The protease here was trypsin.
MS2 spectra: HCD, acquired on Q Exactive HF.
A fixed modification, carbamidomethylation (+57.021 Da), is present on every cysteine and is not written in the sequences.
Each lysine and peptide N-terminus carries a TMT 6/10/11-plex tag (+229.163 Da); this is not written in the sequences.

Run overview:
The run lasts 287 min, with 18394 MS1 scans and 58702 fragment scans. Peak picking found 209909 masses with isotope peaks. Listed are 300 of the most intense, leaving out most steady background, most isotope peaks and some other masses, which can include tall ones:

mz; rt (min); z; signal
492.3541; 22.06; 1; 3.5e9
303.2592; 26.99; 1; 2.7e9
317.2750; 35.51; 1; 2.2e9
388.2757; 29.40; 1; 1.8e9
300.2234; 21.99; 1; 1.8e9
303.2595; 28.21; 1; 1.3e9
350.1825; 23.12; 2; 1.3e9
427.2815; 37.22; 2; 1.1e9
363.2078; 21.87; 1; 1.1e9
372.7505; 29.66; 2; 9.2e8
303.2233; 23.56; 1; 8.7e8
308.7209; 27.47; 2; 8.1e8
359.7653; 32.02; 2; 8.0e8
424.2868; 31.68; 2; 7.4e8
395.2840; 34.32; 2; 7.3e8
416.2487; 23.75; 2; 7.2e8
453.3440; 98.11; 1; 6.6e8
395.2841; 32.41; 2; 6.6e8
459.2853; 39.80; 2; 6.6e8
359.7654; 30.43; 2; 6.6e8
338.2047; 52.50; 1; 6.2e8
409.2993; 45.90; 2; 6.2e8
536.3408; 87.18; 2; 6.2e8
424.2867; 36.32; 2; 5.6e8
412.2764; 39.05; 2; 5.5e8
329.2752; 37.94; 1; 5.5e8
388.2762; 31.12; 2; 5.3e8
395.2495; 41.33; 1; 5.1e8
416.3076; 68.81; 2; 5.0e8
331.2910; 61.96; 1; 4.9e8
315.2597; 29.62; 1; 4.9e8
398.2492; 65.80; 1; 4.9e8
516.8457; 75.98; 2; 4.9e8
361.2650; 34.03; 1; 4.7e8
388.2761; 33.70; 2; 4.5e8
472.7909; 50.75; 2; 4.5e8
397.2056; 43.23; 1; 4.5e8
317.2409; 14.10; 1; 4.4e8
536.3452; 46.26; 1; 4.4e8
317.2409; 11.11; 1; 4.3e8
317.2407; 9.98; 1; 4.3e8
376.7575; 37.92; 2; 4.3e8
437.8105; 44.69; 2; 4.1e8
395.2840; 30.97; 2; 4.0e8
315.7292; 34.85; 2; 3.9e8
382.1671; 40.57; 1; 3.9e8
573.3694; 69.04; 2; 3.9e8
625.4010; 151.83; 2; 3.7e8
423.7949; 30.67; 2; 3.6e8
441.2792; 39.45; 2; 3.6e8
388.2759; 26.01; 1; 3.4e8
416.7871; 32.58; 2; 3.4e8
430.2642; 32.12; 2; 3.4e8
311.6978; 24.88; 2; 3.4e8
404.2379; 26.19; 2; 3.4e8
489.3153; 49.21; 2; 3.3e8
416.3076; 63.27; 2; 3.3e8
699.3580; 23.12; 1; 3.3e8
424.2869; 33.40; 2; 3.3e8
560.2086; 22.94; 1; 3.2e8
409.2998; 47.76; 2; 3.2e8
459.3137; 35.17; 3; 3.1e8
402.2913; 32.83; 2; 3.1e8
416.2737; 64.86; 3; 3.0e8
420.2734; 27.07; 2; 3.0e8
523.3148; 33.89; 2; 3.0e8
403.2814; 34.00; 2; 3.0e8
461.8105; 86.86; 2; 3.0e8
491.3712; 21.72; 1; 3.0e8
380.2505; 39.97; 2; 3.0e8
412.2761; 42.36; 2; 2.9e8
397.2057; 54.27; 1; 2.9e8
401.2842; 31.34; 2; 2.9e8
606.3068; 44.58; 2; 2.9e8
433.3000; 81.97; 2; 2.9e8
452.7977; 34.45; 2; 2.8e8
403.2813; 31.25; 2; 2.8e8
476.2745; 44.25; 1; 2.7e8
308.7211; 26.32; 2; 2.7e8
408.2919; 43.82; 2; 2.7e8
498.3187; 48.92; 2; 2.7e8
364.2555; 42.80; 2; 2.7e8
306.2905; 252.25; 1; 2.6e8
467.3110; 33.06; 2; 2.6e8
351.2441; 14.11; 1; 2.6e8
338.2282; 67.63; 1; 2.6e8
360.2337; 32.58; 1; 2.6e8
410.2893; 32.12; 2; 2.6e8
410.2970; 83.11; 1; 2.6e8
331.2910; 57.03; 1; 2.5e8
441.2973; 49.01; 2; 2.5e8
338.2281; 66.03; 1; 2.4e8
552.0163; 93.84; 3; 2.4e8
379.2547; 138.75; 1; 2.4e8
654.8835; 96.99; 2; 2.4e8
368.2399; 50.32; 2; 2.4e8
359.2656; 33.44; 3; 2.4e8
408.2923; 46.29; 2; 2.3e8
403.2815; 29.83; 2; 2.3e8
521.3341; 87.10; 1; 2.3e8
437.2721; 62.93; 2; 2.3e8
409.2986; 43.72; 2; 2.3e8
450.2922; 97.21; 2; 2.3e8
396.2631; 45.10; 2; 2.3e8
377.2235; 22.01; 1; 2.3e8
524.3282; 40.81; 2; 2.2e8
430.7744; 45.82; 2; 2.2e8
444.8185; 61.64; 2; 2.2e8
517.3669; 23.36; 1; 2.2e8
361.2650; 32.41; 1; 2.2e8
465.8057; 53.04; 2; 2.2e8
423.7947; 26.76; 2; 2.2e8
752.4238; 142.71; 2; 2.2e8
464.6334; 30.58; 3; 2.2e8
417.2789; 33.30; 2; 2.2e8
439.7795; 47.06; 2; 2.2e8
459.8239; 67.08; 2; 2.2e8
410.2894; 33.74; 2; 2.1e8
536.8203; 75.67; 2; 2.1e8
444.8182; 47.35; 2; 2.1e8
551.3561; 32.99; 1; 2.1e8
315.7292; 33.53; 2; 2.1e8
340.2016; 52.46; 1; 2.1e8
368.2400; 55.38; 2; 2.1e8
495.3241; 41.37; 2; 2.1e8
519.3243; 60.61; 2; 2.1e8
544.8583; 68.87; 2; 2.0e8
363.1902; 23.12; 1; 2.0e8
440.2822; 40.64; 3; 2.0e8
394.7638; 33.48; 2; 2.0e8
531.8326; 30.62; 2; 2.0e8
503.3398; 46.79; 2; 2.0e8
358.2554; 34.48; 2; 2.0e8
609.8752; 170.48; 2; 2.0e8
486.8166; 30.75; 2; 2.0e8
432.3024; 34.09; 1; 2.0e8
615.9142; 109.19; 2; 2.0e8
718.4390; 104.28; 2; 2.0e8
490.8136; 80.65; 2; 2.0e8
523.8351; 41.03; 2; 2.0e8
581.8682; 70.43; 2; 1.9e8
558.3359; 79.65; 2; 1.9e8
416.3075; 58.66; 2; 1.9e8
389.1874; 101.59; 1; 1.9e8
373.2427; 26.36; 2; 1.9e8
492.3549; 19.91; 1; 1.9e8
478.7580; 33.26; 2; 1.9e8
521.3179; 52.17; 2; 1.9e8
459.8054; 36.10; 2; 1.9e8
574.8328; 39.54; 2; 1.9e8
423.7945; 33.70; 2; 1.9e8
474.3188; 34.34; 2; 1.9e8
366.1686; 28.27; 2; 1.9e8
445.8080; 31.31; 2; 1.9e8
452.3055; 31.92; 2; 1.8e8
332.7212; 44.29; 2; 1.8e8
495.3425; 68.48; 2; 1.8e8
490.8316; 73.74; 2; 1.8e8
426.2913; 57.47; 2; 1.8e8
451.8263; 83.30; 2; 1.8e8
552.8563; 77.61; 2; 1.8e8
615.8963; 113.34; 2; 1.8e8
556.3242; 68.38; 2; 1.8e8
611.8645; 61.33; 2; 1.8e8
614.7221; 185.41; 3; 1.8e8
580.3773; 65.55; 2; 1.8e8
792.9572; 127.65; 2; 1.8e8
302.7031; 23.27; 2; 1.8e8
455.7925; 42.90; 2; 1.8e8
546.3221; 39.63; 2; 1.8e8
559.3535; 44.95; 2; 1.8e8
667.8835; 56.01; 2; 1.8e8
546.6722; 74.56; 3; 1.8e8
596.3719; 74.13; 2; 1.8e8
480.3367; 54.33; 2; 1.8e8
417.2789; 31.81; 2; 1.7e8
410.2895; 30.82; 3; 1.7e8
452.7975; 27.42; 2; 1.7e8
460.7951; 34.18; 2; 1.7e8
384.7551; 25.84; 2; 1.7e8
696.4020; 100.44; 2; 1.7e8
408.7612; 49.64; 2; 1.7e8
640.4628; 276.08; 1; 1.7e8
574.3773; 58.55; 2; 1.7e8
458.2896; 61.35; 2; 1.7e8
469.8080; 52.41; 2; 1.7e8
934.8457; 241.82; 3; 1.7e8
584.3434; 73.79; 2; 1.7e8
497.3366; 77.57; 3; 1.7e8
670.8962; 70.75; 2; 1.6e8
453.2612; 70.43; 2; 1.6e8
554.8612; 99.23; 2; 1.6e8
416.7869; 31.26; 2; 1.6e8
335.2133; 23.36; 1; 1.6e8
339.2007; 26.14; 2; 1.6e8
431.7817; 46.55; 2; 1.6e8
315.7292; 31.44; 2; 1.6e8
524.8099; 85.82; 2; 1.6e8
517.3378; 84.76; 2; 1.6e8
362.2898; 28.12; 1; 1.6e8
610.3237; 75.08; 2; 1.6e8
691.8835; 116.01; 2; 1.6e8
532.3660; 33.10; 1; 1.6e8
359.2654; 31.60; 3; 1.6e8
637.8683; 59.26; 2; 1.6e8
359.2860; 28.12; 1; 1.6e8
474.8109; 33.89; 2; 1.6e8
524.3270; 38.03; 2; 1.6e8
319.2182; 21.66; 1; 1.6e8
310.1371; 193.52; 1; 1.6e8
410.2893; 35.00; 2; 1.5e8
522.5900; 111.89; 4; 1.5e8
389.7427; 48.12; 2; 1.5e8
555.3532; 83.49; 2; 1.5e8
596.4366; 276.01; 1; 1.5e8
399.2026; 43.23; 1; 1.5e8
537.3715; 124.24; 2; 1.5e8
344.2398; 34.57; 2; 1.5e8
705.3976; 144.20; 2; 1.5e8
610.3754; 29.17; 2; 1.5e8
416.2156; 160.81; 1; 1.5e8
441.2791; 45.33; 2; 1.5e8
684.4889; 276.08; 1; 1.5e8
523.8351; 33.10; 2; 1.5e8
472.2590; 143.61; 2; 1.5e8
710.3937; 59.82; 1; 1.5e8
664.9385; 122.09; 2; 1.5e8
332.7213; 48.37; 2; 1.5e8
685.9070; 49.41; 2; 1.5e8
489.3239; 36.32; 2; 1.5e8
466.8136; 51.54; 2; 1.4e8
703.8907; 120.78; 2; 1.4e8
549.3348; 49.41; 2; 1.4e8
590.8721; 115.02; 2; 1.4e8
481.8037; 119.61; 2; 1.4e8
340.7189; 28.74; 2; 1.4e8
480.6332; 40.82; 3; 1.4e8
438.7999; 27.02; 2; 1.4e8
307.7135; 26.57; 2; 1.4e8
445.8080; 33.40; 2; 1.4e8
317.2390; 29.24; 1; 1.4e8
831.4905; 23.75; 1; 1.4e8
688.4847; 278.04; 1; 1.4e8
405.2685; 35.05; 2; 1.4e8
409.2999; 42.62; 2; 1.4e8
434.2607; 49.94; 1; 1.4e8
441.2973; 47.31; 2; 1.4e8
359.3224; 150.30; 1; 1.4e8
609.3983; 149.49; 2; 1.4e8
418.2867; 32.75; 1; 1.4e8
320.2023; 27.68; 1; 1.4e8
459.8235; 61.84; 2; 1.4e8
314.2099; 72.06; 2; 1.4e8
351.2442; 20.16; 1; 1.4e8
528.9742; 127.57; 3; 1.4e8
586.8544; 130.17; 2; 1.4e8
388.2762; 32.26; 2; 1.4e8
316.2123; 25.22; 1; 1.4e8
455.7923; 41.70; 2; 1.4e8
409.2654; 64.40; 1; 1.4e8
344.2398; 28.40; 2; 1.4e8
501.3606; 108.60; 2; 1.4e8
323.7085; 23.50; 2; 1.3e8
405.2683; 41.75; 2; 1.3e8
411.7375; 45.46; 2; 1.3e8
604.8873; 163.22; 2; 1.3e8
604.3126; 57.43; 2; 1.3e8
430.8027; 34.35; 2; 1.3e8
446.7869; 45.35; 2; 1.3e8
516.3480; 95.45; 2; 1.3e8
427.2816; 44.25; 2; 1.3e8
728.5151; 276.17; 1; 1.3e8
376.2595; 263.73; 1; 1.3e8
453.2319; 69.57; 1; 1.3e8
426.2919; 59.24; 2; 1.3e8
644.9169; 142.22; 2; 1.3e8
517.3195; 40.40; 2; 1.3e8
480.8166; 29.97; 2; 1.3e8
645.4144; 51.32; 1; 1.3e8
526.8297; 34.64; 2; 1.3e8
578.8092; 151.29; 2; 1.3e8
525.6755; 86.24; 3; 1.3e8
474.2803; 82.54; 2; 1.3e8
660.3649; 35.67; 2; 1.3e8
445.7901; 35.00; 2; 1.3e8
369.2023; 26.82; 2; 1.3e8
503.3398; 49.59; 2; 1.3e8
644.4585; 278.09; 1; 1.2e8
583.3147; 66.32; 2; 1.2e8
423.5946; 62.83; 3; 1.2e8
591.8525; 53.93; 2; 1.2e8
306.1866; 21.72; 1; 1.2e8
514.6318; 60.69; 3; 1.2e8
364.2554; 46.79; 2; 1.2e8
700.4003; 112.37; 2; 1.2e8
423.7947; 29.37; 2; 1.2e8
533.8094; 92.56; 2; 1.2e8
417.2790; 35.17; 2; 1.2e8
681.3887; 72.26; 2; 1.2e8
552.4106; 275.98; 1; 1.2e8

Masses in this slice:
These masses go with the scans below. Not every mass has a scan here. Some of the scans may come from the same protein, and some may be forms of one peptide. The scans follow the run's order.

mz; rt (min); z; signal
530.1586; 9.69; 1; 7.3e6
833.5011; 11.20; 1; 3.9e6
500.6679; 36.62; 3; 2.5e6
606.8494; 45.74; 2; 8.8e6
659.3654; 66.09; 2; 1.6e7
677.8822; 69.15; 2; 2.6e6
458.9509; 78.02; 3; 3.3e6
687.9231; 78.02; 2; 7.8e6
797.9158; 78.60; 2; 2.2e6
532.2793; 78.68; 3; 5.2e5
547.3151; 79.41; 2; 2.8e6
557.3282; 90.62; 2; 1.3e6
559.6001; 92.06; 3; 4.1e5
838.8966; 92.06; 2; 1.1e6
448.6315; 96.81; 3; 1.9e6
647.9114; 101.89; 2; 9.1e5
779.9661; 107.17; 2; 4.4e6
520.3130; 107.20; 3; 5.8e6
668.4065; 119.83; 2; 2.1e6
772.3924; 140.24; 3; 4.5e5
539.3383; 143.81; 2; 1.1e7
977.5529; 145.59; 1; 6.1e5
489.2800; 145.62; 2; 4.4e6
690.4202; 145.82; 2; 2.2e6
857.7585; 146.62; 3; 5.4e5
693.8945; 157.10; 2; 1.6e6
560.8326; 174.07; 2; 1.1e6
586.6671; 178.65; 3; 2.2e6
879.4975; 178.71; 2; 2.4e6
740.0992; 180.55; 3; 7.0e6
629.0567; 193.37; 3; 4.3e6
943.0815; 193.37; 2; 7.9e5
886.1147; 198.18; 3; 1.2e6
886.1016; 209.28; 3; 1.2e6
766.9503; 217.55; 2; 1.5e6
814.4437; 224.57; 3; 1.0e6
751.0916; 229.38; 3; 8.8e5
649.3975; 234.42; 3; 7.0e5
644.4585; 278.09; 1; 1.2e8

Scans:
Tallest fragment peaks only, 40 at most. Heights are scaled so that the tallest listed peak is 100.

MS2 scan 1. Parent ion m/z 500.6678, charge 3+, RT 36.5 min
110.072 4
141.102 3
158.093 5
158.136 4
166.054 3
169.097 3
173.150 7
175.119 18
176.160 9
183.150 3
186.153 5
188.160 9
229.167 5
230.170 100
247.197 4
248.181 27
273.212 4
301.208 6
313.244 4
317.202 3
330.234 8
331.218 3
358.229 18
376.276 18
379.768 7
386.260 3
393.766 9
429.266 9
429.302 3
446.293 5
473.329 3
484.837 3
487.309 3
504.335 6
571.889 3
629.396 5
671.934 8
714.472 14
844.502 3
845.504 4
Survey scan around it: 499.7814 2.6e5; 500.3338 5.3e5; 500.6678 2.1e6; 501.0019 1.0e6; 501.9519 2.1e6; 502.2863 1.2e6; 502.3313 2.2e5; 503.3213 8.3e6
Labelled peaks: 230.170 is cleaved tag | 330.234 is a1 | 358.229 is b1 | 376.276 is y1 | 393.766 is b3++ | 429.266 is b2 | 487.309 is y2-NH3 | 504.335 is y2 | 571.889 is y6++ | 714.472 is y4
Putative IDs:
#1 QAKPLQK | 0.99

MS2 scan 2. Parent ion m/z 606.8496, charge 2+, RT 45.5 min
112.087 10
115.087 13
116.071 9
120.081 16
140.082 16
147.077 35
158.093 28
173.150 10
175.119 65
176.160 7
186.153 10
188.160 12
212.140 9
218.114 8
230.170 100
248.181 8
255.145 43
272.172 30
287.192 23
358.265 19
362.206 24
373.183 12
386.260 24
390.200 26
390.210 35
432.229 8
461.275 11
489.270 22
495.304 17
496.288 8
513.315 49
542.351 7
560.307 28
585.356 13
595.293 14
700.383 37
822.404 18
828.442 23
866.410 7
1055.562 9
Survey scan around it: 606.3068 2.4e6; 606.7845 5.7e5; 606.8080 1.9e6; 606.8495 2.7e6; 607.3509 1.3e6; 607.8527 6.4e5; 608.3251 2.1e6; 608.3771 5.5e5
Labelled peaks: 112.087 is Imm-R-NH3 | 158.093 is y1-NH3 | 175.119 is y1 | 230.170 is cleaved tag | 255.145 is y2-NH3 | 272.172 is y2 | 287.192 is b1 | 358.265 is a2 | 386.260 is b2 | 495.304 is y4-H2O | 496.288 is y4-NH3 | 513.315 is y4 | 585.356 is b4 | 700.383 is b5 | 828.442 is b6
Putative IDs:
#1 GVQADQIPR | 0.99

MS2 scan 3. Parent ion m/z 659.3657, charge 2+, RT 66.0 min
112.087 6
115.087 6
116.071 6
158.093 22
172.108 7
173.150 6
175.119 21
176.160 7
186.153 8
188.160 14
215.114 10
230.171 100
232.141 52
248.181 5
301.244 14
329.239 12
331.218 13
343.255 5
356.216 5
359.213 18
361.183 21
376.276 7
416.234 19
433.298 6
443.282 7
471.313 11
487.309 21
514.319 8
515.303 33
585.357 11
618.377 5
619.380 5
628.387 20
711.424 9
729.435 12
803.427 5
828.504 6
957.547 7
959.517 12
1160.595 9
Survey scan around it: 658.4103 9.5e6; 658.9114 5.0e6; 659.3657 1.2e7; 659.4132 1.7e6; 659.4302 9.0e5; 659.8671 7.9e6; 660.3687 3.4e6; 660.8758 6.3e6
Labelled peaks: 112.087 is Imm-R-NH3 | 158.093 is y1-NH3 | 175.119 is y1 | 215.114 is y2-NH3 | 230.171 is cleaved tag | 232.141 is y2 | 331.218 is a1 | 359.213 is b1 | 361.183 is y3 | 416.234 is b2 | 487.309 is a3 | 515.303 is b3 | 628.387 is b4 | 711.424 is b5-H2O | 729.435 is b5 | 803.427 is y7 | 828.504 is b6 | 957.547 is b7 | 959.517 is y9
Putative IDs:
#1 EGVITVEEGR | 0.99

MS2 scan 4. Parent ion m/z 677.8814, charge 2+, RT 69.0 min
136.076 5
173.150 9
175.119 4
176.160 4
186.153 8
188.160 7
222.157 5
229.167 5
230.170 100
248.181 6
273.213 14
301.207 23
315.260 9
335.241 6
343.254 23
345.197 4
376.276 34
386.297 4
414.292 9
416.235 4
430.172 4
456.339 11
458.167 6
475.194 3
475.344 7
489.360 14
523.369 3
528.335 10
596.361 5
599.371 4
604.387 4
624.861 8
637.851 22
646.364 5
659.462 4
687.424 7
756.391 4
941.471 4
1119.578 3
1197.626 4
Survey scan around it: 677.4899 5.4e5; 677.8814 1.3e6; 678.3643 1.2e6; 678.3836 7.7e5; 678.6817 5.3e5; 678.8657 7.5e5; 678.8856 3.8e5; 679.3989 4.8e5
Labelled peaks: 136.076 is Imm-Y | 230.170 is cleaved tag | 273.213 is a1 | 301.207 is b1 | 376.276 is y1 | 386.297 is a2 | 414.292 is b2 | 528.335 is b3 | 596.361 is y3 | 599.371 is b4 | 756.391 is y4 | 941.471 is y6
Putative IDs:
#1 ALNACGYK | 0.99

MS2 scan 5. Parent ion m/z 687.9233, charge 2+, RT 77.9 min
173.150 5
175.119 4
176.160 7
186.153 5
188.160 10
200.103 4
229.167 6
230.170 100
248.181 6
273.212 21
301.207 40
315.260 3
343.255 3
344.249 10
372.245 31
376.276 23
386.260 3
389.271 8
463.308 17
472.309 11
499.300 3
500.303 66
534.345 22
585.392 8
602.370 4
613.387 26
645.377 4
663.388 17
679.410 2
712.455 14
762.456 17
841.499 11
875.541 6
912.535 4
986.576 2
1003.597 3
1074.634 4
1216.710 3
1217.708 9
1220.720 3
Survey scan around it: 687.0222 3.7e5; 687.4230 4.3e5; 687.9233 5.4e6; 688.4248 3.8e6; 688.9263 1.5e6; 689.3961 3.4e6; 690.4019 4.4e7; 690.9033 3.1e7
Labelled peaks: 200.103 is int(AQ) | 230.170 is cleaved tag | 273.212 is a1 | 301.207 is b1 | 344.249 is a2 | 372.245 is b2 | 376.276 is y1 | 463.308 is y2 | 472.309 is a3 | 500.303 is b3 | 534.345 is y3 | 585.392 is a4 | 613.387 is b4 | 645.377 is y4-H2O | 663.388 is y4 | 679.410 is precursor-NH3++ | 712.455 is b5 | 762.456 is y5 | 841.499 is b6 | 875.541 is y6 | 912.535 is b7 | 986.576 is y7-NH3 | 1003.597 is y7 | 1074.634 is y8
Putative IDs:
#1 AAQIVEASK | 0.99

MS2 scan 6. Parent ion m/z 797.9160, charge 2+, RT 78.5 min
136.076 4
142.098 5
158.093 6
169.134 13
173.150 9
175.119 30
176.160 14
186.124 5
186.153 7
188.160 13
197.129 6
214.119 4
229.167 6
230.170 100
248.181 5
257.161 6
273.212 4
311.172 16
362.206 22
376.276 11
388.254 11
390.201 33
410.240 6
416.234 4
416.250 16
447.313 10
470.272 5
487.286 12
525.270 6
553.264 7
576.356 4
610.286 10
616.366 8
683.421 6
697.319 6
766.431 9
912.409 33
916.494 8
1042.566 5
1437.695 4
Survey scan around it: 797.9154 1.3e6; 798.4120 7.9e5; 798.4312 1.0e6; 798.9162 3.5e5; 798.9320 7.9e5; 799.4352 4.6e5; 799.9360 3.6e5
Labelled peaks: 136.076 is Imm-Y | 158.093 is y1-NH3 | 175.119 is y1 | 230.170 is cleaved tag | 257.161 is y2-NH3 | 311.172 is int(NPV) | 362.206 is a1 | 390.201 is b1 | 410.240 is int(PVNV) | 470.272 is y4-NH3 | 525.270 is a2 | 553.264 is b2 | 610.286 is b3 | 683.421 is y6 | 697.319 is b4 | 912.409 is b6 | 1042.566 is y10
Putative IDs:
#1 CYGSTNPVNVVR | 0.99

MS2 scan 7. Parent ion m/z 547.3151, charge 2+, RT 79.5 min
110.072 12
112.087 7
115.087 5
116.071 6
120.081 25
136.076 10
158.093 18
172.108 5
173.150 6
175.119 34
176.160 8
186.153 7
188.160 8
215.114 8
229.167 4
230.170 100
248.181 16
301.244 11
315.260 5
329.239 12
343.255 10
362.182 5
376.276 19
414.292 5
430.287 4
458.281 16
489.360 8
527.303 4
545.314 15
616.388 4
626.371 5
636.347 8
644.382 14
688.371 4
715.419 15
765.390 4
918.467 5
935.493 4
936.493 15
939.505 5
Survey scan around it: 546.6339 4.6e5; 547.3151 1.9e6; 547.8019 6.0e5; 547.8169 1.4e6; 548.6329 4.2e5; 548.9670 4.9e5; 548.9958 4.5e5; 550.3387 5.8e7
Labelled peaks: 112.087 is Imm-R-NH3 | 120.081 is Imm-F | 158.093 is y1-NH3 | 175.119 is y1 | 215.114 is y2-NH3 | 230.170 is cleaved tag | 301.244 is a1 | 329.239 is b1 | 362.182 is y3-NH3 | 430.287 is a2 | 458.281 is b2 | 527.303 is b3-H2O | 545.314 is b3 | 616.388 is a4 | 626.371 is b4-H2O | 636.347 is y6 | 644.382 is b4 | 715.419 is b5 | 765.390 is y7
Putative IDs:
#1 VESVAFGR | 0.99

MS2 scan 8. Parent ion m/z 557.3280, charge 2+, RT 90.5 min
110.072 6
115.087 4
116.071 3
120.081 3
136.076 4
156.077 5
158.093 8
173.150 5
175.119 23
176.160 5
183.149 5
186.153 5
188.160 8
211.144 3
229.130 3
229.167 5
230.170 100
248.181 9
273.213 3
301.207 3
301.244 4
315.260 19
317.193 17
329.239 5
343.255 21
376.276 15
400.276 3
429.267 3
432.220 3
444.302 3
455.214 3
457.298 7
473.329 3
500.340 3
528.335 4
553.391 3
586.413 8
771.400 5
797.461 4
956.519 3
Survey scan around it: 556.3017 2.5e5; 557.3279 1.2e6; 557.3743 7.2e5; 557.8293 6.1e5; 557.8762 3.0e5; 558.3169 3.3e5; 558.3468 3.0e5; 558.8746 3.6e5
Labelled peaks: 158.093 is y1-NH3 | 175.119 is y1 | 229.130 is y2-NH3 | 230.170 is cleaved tag | 315.260 is a1 | 317.193 is y3 | 343.255 is b1 | 432.220 is y4 | 455.214 is int(PLED) | 553.391 is b3 | 771.400 is y7 | 797.461 is b5
Putative IDs:
#1 LPLEDAAR | 0.75

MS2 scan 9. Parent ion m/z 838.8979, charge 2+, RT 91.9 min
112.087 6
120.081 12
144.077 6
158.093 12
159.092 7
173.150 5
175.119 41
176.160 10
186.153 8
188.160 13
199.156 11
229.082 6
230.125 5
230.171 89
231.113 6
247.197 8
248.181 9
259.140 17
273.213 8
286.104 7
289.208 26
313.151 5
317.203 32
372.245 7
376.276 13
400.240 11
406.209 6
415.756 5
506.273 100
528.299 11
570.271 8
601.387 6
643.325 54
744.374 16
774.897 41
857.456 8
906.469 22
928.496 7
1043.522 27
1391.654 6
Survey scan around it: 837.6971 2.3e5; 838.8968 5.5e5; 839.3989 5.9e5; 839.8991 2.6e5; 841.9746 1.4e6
Labelled peaks: 112.087 is Imm-R-NH3 | 120.081 is Imm-F | 158.093 is y1-NH3 | 175.119 is y1 | 230.171 is cleaved tag | 259.140 is y2-NH3 | 289.208 is a1 | 317.203 is b1 | 400.240 is b2-CH4SO | 406.209 is y3-NH3 | 506.273 is y4-CH4SO | 528.299 is b3-CH4SO | 570.271 is y4 | 643.325 is b4-CH4SO | 744.374 is b5-CH4SO | 857.456 is b6-CH4SO | 906.469 is y8-CH4SO | 928.496 is b7-CH4SO | 1043.522 is b8-CH4SO
Putative IDs:
#1 SM(ox)QDTLADM(ox)FTR | 0.90

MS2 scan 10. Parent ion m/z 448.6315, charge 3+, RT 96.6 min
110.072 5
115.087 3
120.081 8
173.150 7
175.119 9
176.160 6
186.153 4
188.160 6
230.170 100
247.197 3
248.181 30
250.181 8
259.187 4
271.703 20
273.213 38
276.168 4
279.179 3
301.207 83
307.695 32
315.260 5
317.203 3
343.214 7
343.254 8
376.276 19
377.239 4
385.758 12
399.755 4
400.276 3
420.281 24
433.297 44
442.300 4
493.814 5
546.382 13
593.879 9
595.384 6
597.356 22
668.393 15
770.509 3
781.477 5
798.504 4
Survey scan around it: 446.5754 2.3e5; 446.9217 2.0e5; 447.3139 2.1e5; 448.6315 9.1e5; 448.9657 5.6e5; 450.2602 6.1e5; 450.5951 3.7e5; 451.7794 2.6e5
Labelled peaks: 230.170 is cleaved tag | 250.181 is b2++ | 307.695 is b3++ | 315.260 is a1 | 343.214 is b4++ | 343.254 is b1 | 376.276 is y1 | 399.755 is b5++ | 433.297 is y2 | 546.382 is y3 | 597.356 is b3-NH3 | 668.393 is b4-NH3 | 770.509 is a5 | 781.477 is b5-NH3 | 798.504 is b5
Putative IDs:
#1 IRDALLGK | 0.99

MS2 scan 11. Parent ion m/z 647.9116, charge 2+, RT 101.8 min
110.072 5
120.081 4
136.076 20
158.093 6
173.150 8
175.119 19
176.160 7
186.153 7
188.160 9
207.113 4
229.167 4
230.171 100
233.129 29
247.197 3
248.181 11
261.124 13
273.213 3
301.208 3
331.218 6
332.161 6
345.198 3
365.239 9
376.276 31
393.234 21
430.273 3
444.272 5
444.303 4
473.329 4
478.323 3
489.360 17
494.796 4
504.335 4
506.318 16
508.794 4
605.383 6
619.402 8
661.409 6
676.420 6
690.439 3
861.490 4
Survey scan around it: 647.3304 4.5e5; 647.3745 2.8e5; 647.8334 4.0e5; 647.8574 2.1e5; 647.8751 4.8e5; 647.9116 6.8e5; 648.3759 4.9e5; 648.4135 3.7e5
Labelled peaks: 136.076 is Imm-Y | 230.171 is cleaved tag | 365.239 is a1 | 376.276 is y1 | 393.234 is b1 | 478.323 is a2 | 504.335 is y2 | 506.318 is b2 | 605.383 is y3 | 619.402 is b3 | 676.420 is y4 | 690.439 is b4
Putative IDs:
#1 YLIATQK | 0.99

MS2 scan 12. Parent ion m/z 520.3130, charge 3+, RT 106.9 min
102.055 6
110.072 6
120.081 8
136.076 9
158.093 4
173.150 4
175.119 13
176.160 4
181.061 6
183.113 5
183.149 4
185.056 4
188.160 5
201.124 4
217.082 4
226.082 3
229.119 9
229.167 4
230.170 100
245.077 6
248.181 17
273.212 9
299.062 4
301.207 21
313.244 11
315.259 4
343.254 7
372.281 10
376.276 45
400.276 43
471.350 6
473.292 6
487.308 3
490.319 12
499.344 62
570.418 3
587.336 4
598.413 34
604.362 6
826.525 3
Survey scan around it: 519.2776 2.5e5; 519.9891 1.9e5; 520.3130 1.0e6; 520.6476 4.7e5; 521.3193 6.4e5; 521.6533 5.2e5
Labelled peaks: 102.055 is Imm-E | 201.124 is int(LD-CO) | 217.082 is int(DE-CO) | 229.119 is int(LD) | 230.170 is cleaved tag | 245.077 is int(DE) | 273.212 is a1 | 301.207 is b1 | 372.281 is a2 | 376.276 is y1 | 400.276 is b2 | 471.350 is a3 | 473.292 is y2-NH3 | 490.319 is y2 | 499.344 is b3 | 570.418 is a4 | 587.336 is y3-NH3 | 598.413 is b4 | 604.362 is y3 | 826.525 is b6
Putative IDs:
#1 AVVVLDENNK | 0.99

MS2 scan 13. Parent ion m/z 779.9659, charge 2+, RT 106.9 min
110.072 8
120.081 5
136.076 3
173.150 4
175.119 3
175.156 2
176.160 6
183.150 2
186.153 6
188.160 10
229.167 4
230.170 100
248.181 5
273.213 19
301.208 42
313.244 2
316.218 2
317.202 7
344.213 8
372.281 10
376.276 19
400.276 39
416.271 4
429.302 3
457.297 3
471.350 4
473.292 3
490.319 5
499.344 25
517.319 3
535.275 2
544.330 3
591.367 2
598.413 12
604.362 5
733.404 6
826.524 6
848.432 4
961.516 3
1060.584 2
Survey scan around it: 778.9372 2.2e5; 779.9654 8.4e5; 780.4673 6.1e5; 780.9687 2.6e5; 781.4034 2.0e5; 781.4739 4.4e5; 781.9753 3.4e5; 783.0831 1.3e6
The same neutral mass as scan 12, at another charge and at about the same time. Shared peaks include scan 12's b1, b2, b3, b4, b6, y1, y2 and y3.
Labelled peaks: 230.170 is cleaved tag | 273.213 is a1 | 301.208 is b1 | 372.281 is a2 | 376.276 is y1 | 400.276 is b2 | 471.350 is a3 | 473.292 is y2-NH3 | 490.319 is y2 | 499.344 is b3 | 598.413 is b4 | 604.362 is y3 | 733.404 is y4 | 826.524 is b6 | 848.432 is y5 | 961.516 is y6 | 1060.584 is y7
Putative IDs:
#1 AVVVLDENNK | 0.99

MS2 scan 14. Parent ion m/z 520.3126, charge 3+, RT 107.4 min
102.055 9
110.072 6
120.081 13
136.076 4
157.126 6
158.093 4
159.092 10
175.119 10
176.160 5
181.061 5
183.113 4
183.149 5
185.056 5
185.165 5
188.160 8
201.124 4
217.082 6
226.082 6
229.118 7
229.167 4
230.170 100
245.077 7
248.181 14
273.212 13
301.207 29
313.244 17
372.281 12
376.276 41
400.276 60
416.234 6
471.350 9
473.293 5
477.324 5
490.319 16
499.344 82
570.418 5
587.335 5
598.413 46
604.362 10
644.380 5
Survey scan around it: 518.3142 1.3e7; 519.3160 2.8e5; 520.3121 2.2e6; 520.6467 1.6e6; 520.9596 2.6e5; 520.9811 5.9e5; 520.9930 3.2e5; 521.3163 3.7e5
Same precursor as scan 12. Recurring here: that scan's b1, b2, b3, b4, y1, y2 and y3.
Labelled peaks: 102.055 is Imm-E | 201.124 is int(LD-CO) | 217.082 is int(DE-CO) | 229.118 is int(LD) | 230.170 is cleaved tag | 245.077 is int(DE) | 273.212 is a1 | 301.207 is b1 | 372.281 is a2 | 376.276 is y1 | 400.276 is b2 | 471.350 is a3 | 473.293 is y2-NH3 | 490.319 is y2 | 499.344 is b3 | 570.418 is a4 | 587.335 is y3-NH3 | 598.413 is b4 | 604.362 is y3
Putative IDs:
#1 AVVVLDENNK | 0.99

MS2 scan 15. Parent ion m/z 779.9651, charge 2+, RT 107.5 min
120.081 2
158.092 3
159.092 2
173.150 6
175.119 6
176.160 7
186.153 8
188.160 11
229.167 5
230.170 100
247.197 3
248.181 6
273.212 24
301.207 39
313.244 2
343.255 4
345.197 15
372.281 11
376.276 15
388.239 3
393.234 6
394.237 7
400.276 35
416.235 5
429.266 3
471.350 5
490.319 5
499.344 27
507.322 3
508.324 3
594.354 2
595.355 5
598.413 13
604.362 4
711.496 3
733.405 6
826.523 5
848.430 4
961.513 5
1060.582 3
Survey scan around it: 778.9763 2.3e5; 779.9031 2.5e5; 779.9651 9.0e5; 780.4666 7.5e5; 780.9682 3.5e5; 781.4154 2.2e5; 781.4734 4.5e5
Same neutral mass as scan 14, at another charge and at about the same time. Recurring here: scan 14's b1, b2, b3, b4, y1, y2 and y3.
Labelled peaks: 230.170 is cleaved tag | 273.212 is a1 | 301.207 is b1 | 372.281 is a2 | 376.276 is y1 | 400.276 is b2 | 471.350 is a3 | 490.319 is y2 | 499.344 is b3 | 598.413 is b4 | 604.362 is y3 | 711.496 is b5 | 733.405 is y4 | 826.523 is b6 | 848.430 is y5 | 961.513 is y6 | 1060.582 is y7
Putative IDs:
#1 AVVVLDENNK | 0.99

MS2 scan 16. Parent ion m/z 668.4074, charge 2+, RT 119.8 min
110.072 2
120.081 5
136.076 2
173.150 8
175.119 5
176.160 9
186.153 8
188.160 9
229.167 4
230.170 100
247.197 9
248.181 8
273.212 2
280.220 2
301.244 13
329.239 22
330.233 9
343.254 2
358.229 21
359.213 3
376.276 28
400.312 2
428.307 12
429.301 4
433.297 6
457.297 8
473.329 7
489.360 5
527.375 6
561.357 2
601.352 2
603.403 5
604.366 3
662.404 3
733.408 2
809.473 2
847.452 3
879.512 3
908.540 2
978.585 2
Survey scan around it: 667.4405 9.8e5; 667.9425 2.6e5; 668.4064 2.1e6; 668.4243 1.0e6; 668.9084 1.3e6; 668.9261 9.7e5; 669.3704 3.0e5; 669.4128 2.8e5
Labelled peaks: 120.081 is Imm-F | 230.170 is cleaved tag | 330.233 is a1 | 358.229 is b1 | 376.276 is y1 | 429.301 is a2 | 457.297 is b2 | 489.360 is y2 | 603.403 is y3 | 604.366 is b3 | 733.408 is b4 | 847.452 is b5 | 879.512 is y5 | 978.585 is y6
Putative IDs:
#1 QVFENLK | 0.99

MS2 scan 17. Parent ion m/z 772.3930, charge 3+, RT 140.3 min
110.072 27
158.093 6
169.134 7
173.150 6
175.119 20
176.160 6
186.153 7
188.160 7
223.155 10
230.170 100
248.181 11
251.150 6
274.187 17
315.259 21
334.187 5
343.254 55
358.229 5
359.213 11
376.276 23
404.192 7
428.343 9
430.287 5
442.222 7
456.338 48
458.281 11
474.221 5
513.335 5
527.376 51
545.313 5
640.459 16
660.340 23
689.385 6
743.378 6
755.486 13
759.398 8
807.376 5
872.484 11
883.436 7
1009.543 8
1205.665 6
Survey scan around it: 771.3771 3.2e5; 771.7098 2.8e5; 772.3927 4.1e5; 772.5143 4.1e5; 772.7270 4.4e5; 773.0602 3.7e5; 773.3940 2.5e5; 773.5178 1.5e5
Labelled peaks: 110.072 is Imm-H | 158.093 is y1-NH3 | 175.119 is y1 | 230.170 is cleaved tag | 274.187 is y2 | 334.187 is int(PVH) | 359.213 is b1 | 430.287 is a2 | 458.281 is b2 | 545.313 is b3 | 660.340 is b4 | 743.378 is b5-CH4SO | 759.398 is y6 | 807.376 is b5 | 872.484 is y7 | 883.436 is b14-H2O++ | 1009.543 is y8 | 1205.665 is y10
Putative IDs:
#1 EVSDM(ox)M(ox)GVPVHINIEEVR | 0.99

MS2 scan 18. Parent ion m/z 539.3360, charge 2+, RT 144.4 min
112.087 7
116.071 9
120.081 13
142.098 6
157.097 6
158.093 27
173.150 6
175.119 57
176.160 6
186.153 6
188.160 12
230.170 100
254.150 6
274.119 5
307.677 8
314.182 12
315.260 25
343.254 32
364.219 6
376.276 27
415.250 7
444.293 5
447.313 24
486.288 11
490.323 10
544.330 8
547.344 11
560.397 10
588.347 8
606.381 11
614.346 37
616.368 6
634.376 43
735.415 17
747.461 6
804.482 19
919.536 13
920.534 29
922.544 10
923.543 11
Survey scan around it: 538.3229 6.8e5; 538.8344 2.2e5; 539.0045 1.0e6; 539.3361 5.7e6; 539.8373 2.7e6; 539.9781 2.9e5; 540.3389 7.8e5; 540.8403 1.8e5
Labelled peaks: 112.087 is Imm-R-NH3 | 120.081 is Imm-F | 157.097 is int(GV) | 158.093 is y1-NH3 | 175.119 is y1 | 230.170 is cleaved tag | 314.182 is y3-NH3 | 315.260 is a1 | 343.254 is b1 | 444.293 is y4 | 490.323 is b2 | 547.344 is b3 | 588.347 is y6 | 606.381 is a4 | 616.368 is b4-H2O | 634.376 is b4 | 735.415 is y7 | 747.461 is b5 | 804.482 is b6
Putative IDs:
#1 LFGSIGVR | 0.99

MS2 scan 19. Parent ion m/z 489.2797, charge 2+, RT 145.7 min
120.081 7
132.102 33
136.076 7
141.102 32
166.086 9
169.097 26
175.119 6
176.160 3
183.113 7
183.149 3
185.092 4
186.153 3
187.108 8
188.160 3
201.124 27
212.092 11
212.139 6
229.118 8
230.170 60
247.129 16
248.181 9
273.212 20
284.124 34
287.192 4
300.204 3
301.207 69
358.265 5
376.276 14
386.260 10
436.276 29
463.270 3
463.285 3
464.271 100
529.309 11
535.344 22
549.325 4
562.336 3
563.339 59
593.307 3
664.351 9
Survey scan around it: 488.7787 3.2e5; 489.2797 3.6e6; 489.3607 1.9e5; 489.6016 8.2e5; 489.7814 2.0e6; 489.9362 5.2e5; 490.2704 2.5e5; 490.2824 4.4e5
Labelled peaks: 132.102 is y1 | 136.076 is Imm-Y | 141.102 is int(PA-CO) | 169.097 is int(PA) | 229.118 is y2-H2O | 230.170 is cleaved tag | 247.129 is y2 | 273.212 is a1 | 284.124 is int(PAD) | 301.207 is b1 | 436.276 is a2 | 464.271 is b2 | 535.344 is a3 | 563.339 is b3
Putative IDs:
#1 AYVPADL | 0.95

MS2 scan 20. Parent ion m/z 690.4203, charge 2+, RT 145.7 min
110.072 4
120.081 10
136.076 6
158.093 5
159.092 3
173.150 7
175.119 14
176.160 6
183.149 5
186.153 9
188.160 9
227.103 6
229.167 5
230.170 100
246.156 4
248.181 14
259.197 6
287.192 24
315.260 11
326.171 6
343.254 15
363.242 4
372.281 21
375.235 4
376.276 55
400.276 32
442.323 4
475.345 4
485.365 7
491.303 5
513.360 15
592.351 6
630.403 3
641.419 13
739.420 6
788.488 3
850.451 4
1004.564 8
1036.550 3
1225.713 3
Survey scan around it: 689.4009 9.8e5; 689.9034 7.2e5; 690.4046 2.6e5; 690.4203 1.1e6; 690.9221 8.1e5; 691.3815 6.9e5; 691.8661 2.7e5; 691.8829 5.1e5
Labelled peaks: 120.081 is Imm-F | 230.170 is cleaved tag | 259.197 is a1 | 287.192 is b1 | 372.281 is a2 | 376.276 is y1 | 400.276 is b2 | 485.365 is a3 | 491.303 is y2 | 513.360 is b3 | 592.351 is y3 | 641.419 is b4 | 739.420 is y4 | 788.488 is b5 | 850.451 is y5-NH3 | 1004.564 is b7
Putative IDs:
#1 GLIQFTDK | 0.99

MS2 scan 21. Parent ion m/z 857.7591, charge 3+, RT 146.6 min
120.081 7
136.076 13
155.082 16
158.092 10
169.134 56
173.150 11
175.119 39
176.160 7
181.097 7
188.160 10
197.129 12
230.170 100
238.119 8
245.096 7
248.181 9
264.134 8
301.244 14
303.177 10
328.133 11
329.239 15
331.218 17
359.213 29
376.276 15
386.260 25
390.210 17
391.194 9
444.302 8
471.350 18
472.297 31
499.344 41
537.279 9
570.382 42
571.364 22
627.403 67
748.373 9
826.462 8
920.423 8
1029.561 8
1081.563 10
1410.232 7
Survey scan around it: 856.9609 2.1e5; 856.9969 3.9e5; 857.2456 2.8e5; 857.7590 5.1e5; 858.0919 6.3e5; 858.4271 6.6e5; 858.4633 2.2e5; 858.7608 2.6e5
Labelled peaks: 120.081 is Imm-F | 136.076 is Imm-Y | 155.082 is int(GP) | 158.092 is y1-NH3 | 169.134 is int(PV-CO) | 175.119 is y1 | 197.129 is int(PV) | 230.170 is cleaved tag | 245.096 is int(PM(ox)) | 301.244 is a1 | 303.177 is y3 | 329.239 is b1 | 386.260 is b2 | 390.210 is y4 | 471.350 is a3 | 499.344 is b3 | 537.279 is y5 | 570.382 is b4 | 627.403 is b5 | 748.373 is y7-CH4SO | 920.423 is y9-CH4SO | 1029.561 is b9
Putative IDs:
#1 VGIAGPM(ox)TGPVAQYGDM(ox)QFSGAR | 0.90

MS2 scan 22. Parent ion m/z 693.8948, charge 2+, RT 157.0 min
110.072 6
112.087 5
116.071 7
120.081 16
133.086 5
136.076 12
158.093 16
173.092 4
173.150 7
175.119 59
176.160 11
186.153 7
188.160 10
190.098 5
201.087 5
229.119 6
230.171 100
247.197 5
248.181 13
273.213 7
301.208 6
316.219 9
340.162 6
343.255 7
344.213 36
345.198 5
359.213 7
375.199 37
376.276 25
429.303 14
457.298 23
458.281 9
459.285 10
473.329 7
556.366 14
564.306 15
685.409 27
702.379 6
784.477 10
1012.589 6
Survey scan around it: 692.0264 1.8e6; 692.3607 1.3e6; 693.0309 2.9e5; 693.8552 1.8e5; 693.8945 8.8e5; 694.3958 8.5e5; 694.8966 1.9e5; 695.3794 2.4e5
Labelled peaks: 112.087 is Imm-R-NH3 | 158.093 is y1-NH3 | 173.092 is int(AE-CO) | 175.119 is y1 | 201.087 is int(AE) | 229.119 is int(VE) | 230.171 is cleaved tag | 316.219 is a1 | 344.213 is b1 | 375.199 is y3 | 429.303 is a2 | 457.298 is b2 | 556.366 is b3 | 685.409 is b4 | 702.379 is y6 | 784.477 is b5 | 1012.589 is b7
Putative IDs:
#1 NIVEVLDAER | 0.99

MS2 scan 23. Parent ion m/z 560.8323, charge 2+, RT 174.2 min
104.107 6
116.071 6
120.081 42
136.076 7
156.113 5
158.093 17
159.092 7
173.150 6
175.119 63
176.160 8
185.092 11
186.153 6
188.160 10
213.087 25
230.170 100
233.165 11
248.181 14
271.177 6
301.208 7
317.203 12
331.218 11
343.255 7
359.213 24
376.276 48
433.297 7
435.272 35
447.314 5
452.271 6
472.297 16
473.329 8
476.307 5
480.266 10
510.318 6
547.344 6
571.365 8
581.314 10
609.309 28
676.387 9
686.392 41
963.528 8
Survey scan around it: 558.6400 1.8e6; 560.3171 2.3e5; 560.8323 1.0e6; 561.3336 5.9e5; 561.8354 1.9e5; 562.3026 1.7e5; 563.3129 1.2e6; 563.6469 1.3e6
Labelled peaks: 120.081 is Imm-F | 158.093 is y1-NH3 | 175.119 is y1 | 230.170 is cleaved tag | 271.177 is y2-NH3 | 331.218 is a1 | 359.213 is b1 | 435.272 is y3 | 472.297 is b2 | 571.365 is b3 | 686.392 is b4
Putative IDs:
#1 ELVDFLR | 0.95

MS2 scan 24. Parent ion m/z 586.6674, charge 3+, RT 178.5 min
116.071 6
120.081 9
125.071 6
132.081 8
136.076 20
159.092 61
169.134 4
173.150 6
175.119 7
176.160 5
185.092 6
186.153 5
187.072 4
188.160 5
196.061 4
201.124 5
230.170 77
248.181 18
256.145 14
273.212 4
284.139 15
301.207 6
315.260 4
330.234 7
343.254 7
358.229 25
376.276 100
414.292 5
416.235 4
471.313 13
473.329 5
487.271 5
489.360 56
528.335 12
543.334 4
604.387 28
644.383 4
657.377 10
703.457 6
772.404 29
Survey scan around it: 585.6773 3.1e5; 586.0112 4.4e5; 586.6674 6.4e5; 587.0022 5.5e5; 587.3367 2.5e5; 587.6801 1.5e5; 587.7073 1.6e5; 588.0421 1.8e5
Labelled peaks: 159.092 is Imm-W | 187.072 is int(GE) | 230.170 is cleaved tag | 256.145 is int(PW-CO) | 284.139 is int(PW) | 330.234 is a1 | 358.229 is b1 | 376.276 is y1 | 471.313 is b2 | 489.360 is y2 | 528.335 is b3 | 604.387 is y3 | 657.377 is b4 | 703.457 is y4 | 772.404 is b5
Putative IDs:
#1 QLGEDPWVDIK | 0.99

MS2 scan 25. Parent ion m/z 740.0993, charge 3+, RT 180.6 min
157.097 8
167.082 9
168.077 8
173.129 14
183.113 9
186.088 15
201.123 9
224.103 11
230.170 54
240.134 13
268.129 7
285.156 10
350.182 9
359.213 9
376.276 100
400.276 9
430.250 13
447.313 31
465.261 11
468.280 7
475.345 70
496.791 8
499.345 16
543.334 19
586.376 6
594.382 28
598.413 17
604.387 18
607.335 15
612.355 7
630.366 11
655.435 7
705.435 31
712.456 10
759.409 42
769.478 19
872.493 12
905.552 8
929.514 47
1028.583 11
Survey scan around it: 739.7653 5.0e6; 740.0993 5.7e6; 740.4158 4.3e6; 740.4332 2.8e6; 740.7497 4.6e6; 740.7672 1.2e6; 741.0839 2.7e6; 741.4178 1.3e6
Labelled peaks: 157.097 is int(GV) | 173.129 is int(LS-CO) | 183.113 is int(LS-H2O) | 186.088 is int(QG) | 201.123 is int(LS) | 230.170 is cleaved tag | 285.156 is int(GVQ) | 359.213 is b1 | 376.276 is y1 | 430.250 is b2 | 475.345 is y2 | 543.334 is b3 | 586.376 is y3-H2O | 604.387 is y3 | 612.355 is b4-H2O | 630.366 is b4 | 705.435 is y4 | 759.409 is b5 | 872.493 is b6 | 905.552 is y6 | 929.514 is b7 | 1028.583 is b8
Putative IDs:
#1 EALSEIGVQGVTVTEVK at M+1 | 0.99

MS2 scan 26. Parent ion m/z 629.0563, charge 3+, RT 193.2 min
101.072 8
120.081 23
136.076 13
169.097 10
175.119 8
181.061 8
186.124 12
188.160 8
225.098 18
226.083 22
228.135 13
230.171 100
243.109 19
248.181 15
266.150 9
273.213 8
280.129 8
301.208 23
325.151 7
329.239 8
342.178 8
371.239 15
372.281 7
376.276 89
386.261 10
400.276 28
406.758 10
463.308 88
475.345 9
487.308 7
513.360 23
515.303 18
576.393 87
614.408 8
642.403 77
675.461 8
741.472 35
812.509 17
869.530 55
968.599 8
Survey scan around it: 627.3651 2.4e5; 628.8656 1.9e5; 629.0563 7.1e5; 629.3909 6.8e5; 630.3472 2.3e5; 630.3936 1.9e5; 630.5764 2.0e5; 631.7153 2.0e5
Labelled peaks: 101.072 is Imm-Q | 228.135 is int(VQ) | 230.171 is cleaved tag | 243.109 is int(QN) | 273.213 is a1 | 301.208 is b1 | 342.178 is int(VQN) | 372.281 is a2 | 376.276 is y1 | 400.276 is b2 | 463.308 is y2 | 513.360 is b3 | 576.393 is y3 | 614.408 is a4 | 642.403 is b4 | 675.461 is y4 | 741.472 is b5 | 812.509 is b6 | 869.530 is b7 | 968.599 is b8
Putative IDs:
#1 AVLEVAGVQNVLSK | 0.99

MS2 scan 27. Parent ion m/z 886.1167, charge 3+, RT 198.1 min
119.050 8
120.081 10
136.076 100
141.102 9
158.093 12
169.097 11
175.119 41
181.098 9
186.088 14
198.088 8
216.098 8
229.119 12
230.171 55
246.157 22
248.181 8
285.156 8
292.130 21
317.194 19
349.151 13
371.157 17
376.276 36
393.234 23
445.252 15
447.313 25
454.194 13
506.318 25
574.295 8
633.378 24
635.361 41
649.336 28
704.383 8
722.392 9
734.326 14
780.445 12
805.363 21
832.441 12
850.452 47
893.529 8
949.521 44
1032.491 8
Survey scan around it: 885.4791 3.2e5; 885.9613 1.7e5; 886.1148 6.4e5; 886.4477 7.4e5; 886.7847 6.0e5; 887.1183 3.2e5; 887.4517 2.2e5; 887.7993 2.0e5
Labelled peaks: 136.076 is Imm-Y | 158.093 is y1-NH3 | 175.119 is y1 | 186.088 is int(QG) | 198.088 is int(SQ-H2O) | 216.098 is int(SQ) | 229.119 is int(VE) | 230.171 is cleaved tag | 246.157 is y2 | 285.156 is int(QGV) | 292.130 is int(YQ) | 317.194 is y3 | 349.151 is int(YQG) | 393.234 is b1 | 445.252 is y4 | 506.318 is b2 | 574.295 is y5 | 635.361 is b3 | 704.383 is b4-H2O | 722.392 is b4 | 734.326 is y6 | 805.363 is y7 | 832.441 is b5-H2O | 850.452 is b5 | 949.521 is b6 | 1032.491 is y9
Putative IDs:
#1 YIESQVYQGVVENLACEQAAR | 0.99

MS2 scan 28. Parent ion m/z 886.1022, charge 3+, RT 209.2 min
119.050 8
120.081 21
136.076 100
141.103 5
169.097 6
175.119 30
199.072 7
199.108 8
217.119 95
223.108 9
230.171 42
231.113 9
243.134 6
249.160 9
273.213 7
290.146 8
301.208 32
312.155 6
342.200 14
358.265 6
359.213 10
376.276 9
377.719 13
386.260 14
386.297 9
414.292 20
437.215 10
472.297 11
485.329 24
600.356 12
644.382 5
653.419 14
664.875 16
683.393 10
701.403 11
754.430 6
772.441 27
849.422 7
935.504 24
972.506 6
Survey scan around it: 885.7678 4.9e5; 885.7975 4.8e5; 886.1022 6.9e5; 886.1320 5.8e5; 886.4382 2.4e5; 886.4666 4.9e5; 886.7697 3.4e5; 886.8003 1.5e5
Labelled peaks: 120.081 is Imm-F | 136.076 is Imm-Y | 175.119 is y1 | 230.171 is cleaved tag | 243.134 is int(LE) | 290.146 is y2 | 359.213 is b1 | 437.215 is y3 | 472.297 is b2 | 600.356 is b3 | 683.393 is b4-H2O | 701.403 is b4 | 754.430 is b5-H2O | 772.441 is b5 | 849.422 is y7 | 935.504 is b6
Putative IDs:
#1 EIQTAYLESYSEYGQNLFDR at M+1 | 0.99

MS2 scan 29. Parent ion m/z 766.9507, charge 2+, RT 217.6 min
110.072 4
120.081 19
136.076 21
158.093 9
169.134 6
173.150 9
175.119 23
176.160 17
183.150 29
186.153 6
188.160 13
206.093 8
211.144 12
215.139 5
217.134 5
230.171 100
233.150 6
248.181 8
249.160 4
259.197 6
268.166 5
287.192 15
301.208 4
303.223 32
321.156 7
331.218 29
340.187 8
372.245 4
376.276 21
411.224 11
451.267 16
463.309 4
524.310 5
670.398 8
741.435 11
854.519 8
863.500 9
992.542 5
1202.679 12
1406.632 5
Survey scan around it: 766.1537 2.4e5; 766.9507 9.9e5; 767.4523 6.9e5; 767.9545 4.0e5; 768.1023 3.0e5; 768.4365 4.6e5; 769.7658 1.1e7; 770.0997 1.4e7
Labelled peaks: 136.076 is Imm-Y | 158.093 is y1-NH3 | 175.119 is y1 | 230.171 is cleaved tag | 303.223 is a1 | 321.156 is y2-NH3 | 331.218 is b1 | 340.187 is int(PLE) | 411.224 is int(PLEA) | 451.267 is y3 | 524.310 is int(PLEAL) | 670.398 is b4 | 741.435 is b5 | 854.519 is b6 | 863.500 is y7 | 992.542 is y8 | 1202.679 is y10
Putative IDs:
#1 TPLEALVEIYR | 0.99

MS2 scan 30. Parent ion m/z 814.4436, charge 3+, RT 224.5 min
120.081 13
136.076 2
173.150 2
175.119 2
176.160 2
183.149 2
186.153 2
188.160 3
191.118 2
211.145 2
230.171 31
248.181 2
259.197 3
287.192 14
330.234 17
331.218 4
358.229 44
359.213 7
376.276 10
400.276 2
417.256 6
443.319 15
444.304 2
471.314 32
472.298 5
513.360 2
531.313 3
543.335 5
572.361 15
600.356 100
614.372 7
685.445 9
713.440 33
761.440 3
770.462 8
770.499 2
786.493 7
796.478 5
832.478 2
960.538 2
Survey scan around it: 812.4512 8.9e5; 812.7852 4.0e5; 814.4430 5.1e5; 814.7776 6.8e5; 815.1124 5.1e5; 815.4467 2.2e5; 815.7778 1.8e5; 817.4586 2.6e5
Labelled peaks: 120.081 is Imm-F | 230.171 is cleaved tag | 331.218 is a1 | 359.213 is b1 | 376.276 is y1 | 417.256 is y5++ | 444.304 is a2 | 472.298 is b2 | 531.313 is y7++ | 543.335 is b3 | 614.372 is b4 | 761.440 is b5 | 832.478 is b6 | 960.538 is b7
Putative IDs:
#1 ELAAFAQFASDLDEATRK | 0.99

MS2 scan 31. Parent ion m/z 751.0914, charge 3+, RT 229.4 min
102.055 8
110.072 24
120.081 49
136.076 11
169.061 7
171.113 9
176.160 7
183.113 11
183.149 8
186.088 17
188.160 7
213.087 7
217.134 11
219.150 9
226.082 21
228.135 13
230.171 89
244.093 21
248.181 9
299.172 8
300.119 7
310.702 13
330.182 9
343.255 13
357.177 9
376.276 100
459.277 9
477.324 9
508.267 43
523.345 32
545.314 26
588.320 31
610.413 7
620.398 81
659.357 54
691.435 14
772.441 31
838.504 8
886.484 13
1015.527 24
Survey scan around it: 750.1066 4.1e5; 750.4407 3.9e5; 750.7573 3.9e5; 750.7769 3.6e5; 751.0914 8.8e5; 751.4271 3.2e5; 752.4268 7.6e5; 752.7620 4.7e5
Labelled peaks: 102.055 is Imm-E | 120.081 is Imm-F | 171.113 is int(LG) | 186.088 is int(GQ) | 226.082 is int(NE-H2O) | 228.135 is int(LN) | 230.171 is cleaved tag | 244.093 is int(NE) | 299.172 is int(ALN) | 310.702 is y3++ | 357.177 is int(LNE) | 376.276 is y1 | 459.277 is b2 | 523.345 is y2 | 588.320 is b3 | 620.398 is y3 | 659.357 is b4 | 691.435 is y4 | 772.441 is b5 | 838.504 is y5 | 886.484 is b6 | 1015.527 is b7
Putative IDs:
#1 TQEALNELGQVFAPFK at M+1 | 0.99

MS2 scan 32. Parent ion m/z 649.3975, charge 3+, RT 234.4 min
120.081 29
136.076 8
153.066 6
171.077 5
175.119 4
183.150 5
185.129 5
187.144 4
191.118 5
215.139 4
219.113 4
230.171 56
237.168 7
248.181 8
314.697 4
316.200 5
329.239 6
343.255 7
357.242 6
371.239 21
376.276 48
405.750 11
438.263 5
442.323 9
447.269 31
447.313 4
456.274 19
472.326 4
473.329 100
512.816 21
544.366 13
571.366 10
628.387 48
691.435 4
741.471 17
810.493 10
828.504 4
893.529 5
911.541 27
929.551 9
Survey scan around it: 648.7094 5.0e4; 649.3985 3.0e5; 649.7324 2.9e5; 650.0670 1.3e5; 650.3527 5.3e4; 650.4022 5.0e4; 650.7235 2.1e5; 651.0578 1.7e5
Labelled peaks: 120.081 is Imm-F | 185.129 is int(LA) | 187.144 is int(TL-CO) | 191.118 is int(AF-CO) | 215.139 is int(TL) | 219.113 is int(AF) | 230.171 is cleaved tag | 237.168 is y2++ | 343.255 is b1 | 376.276 is y1 | 442.323 is b2 | 473.329 is y2 | 544.366 is y3 | 571.366 is b3 | 628.387 is b4 | 691.435 is y4 | 741.471 is b5 | 810.493 is b6-H2O | 828.504 is b6 | 911.541 is b7-H2O | 929.551 is b7
Putative IDs:
#1 LVEGISTLAAAFAPK | 0.99

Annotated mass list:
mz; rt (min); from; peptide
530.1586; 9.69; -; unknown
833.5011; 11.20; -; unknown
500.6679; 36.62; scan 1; QAKPLQK
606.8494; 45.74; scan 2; GVQADQIPR
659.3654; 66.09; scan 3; EGVITVEEGR
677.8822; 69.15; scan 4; ALNACGYK
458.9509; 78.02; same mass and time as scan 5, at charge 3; AAQIVEASK
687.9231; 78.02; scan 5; AAQIVEASK
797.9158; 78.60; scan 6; CYGSTNPVNVVR
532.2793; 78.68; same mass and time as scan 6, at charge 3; CYGSTNPVNVVR
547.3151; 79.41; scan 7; VESVAFGR
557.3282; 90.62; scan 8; LPLEDAAR (uncertain)
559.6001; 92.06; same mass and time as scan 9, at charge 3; SM(ox)QDTLADM(ox)FTR
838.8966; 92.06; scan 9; SM(ox)QDTLADM(ox)FTR
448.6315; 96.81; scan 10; IRDALLGK
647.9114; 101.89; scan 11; YLIATQK
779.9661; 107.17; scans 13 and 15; AVVVLDENNK
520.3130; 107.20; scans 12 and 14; AVVVLDENNK
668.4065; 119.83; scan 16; QVFENLK
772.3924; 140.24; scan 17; EVSDM(ox)M(ox)GVPVHINIEEVR
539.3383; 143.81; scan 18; LFGSIGVR
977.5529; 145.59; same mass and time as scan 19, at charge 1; AYVPADL
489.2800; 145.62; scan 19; AYVPADL
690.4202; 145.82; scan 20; GLIQFTDK
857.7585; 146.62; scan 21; VGIAGPM(ox)TGPVAQYGDM(ox)QFSGAR
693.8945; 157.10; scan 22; NIVEVLDAER
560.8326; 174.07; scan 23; ELVDFLR
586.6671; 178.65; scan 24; QLGEDPWVDIK
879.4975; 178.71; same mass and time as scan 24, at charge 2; QLGEDPWVDIK
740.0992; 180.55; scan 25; EALSEIGVQGVTVTEVK at M+1
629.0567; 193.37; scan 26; AVLEVAGVQNVLSK
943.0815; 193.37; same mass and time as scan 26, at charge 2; AVLEVAGVQNVLSK
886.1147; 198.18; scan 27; YIESQVYQGVVENLACEQAAR
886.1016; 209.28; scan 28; EIQTAYLESYSEYGQNLFDR at M+1
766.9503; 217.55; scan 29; TPLEALVEIYR
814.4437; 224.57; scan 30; ELAAFAQFASDLDEATRK
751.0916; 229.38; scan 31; TQEALNELGQVFAPFK at M+1
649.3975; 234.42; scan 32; LVEGISTLAAAFAPK
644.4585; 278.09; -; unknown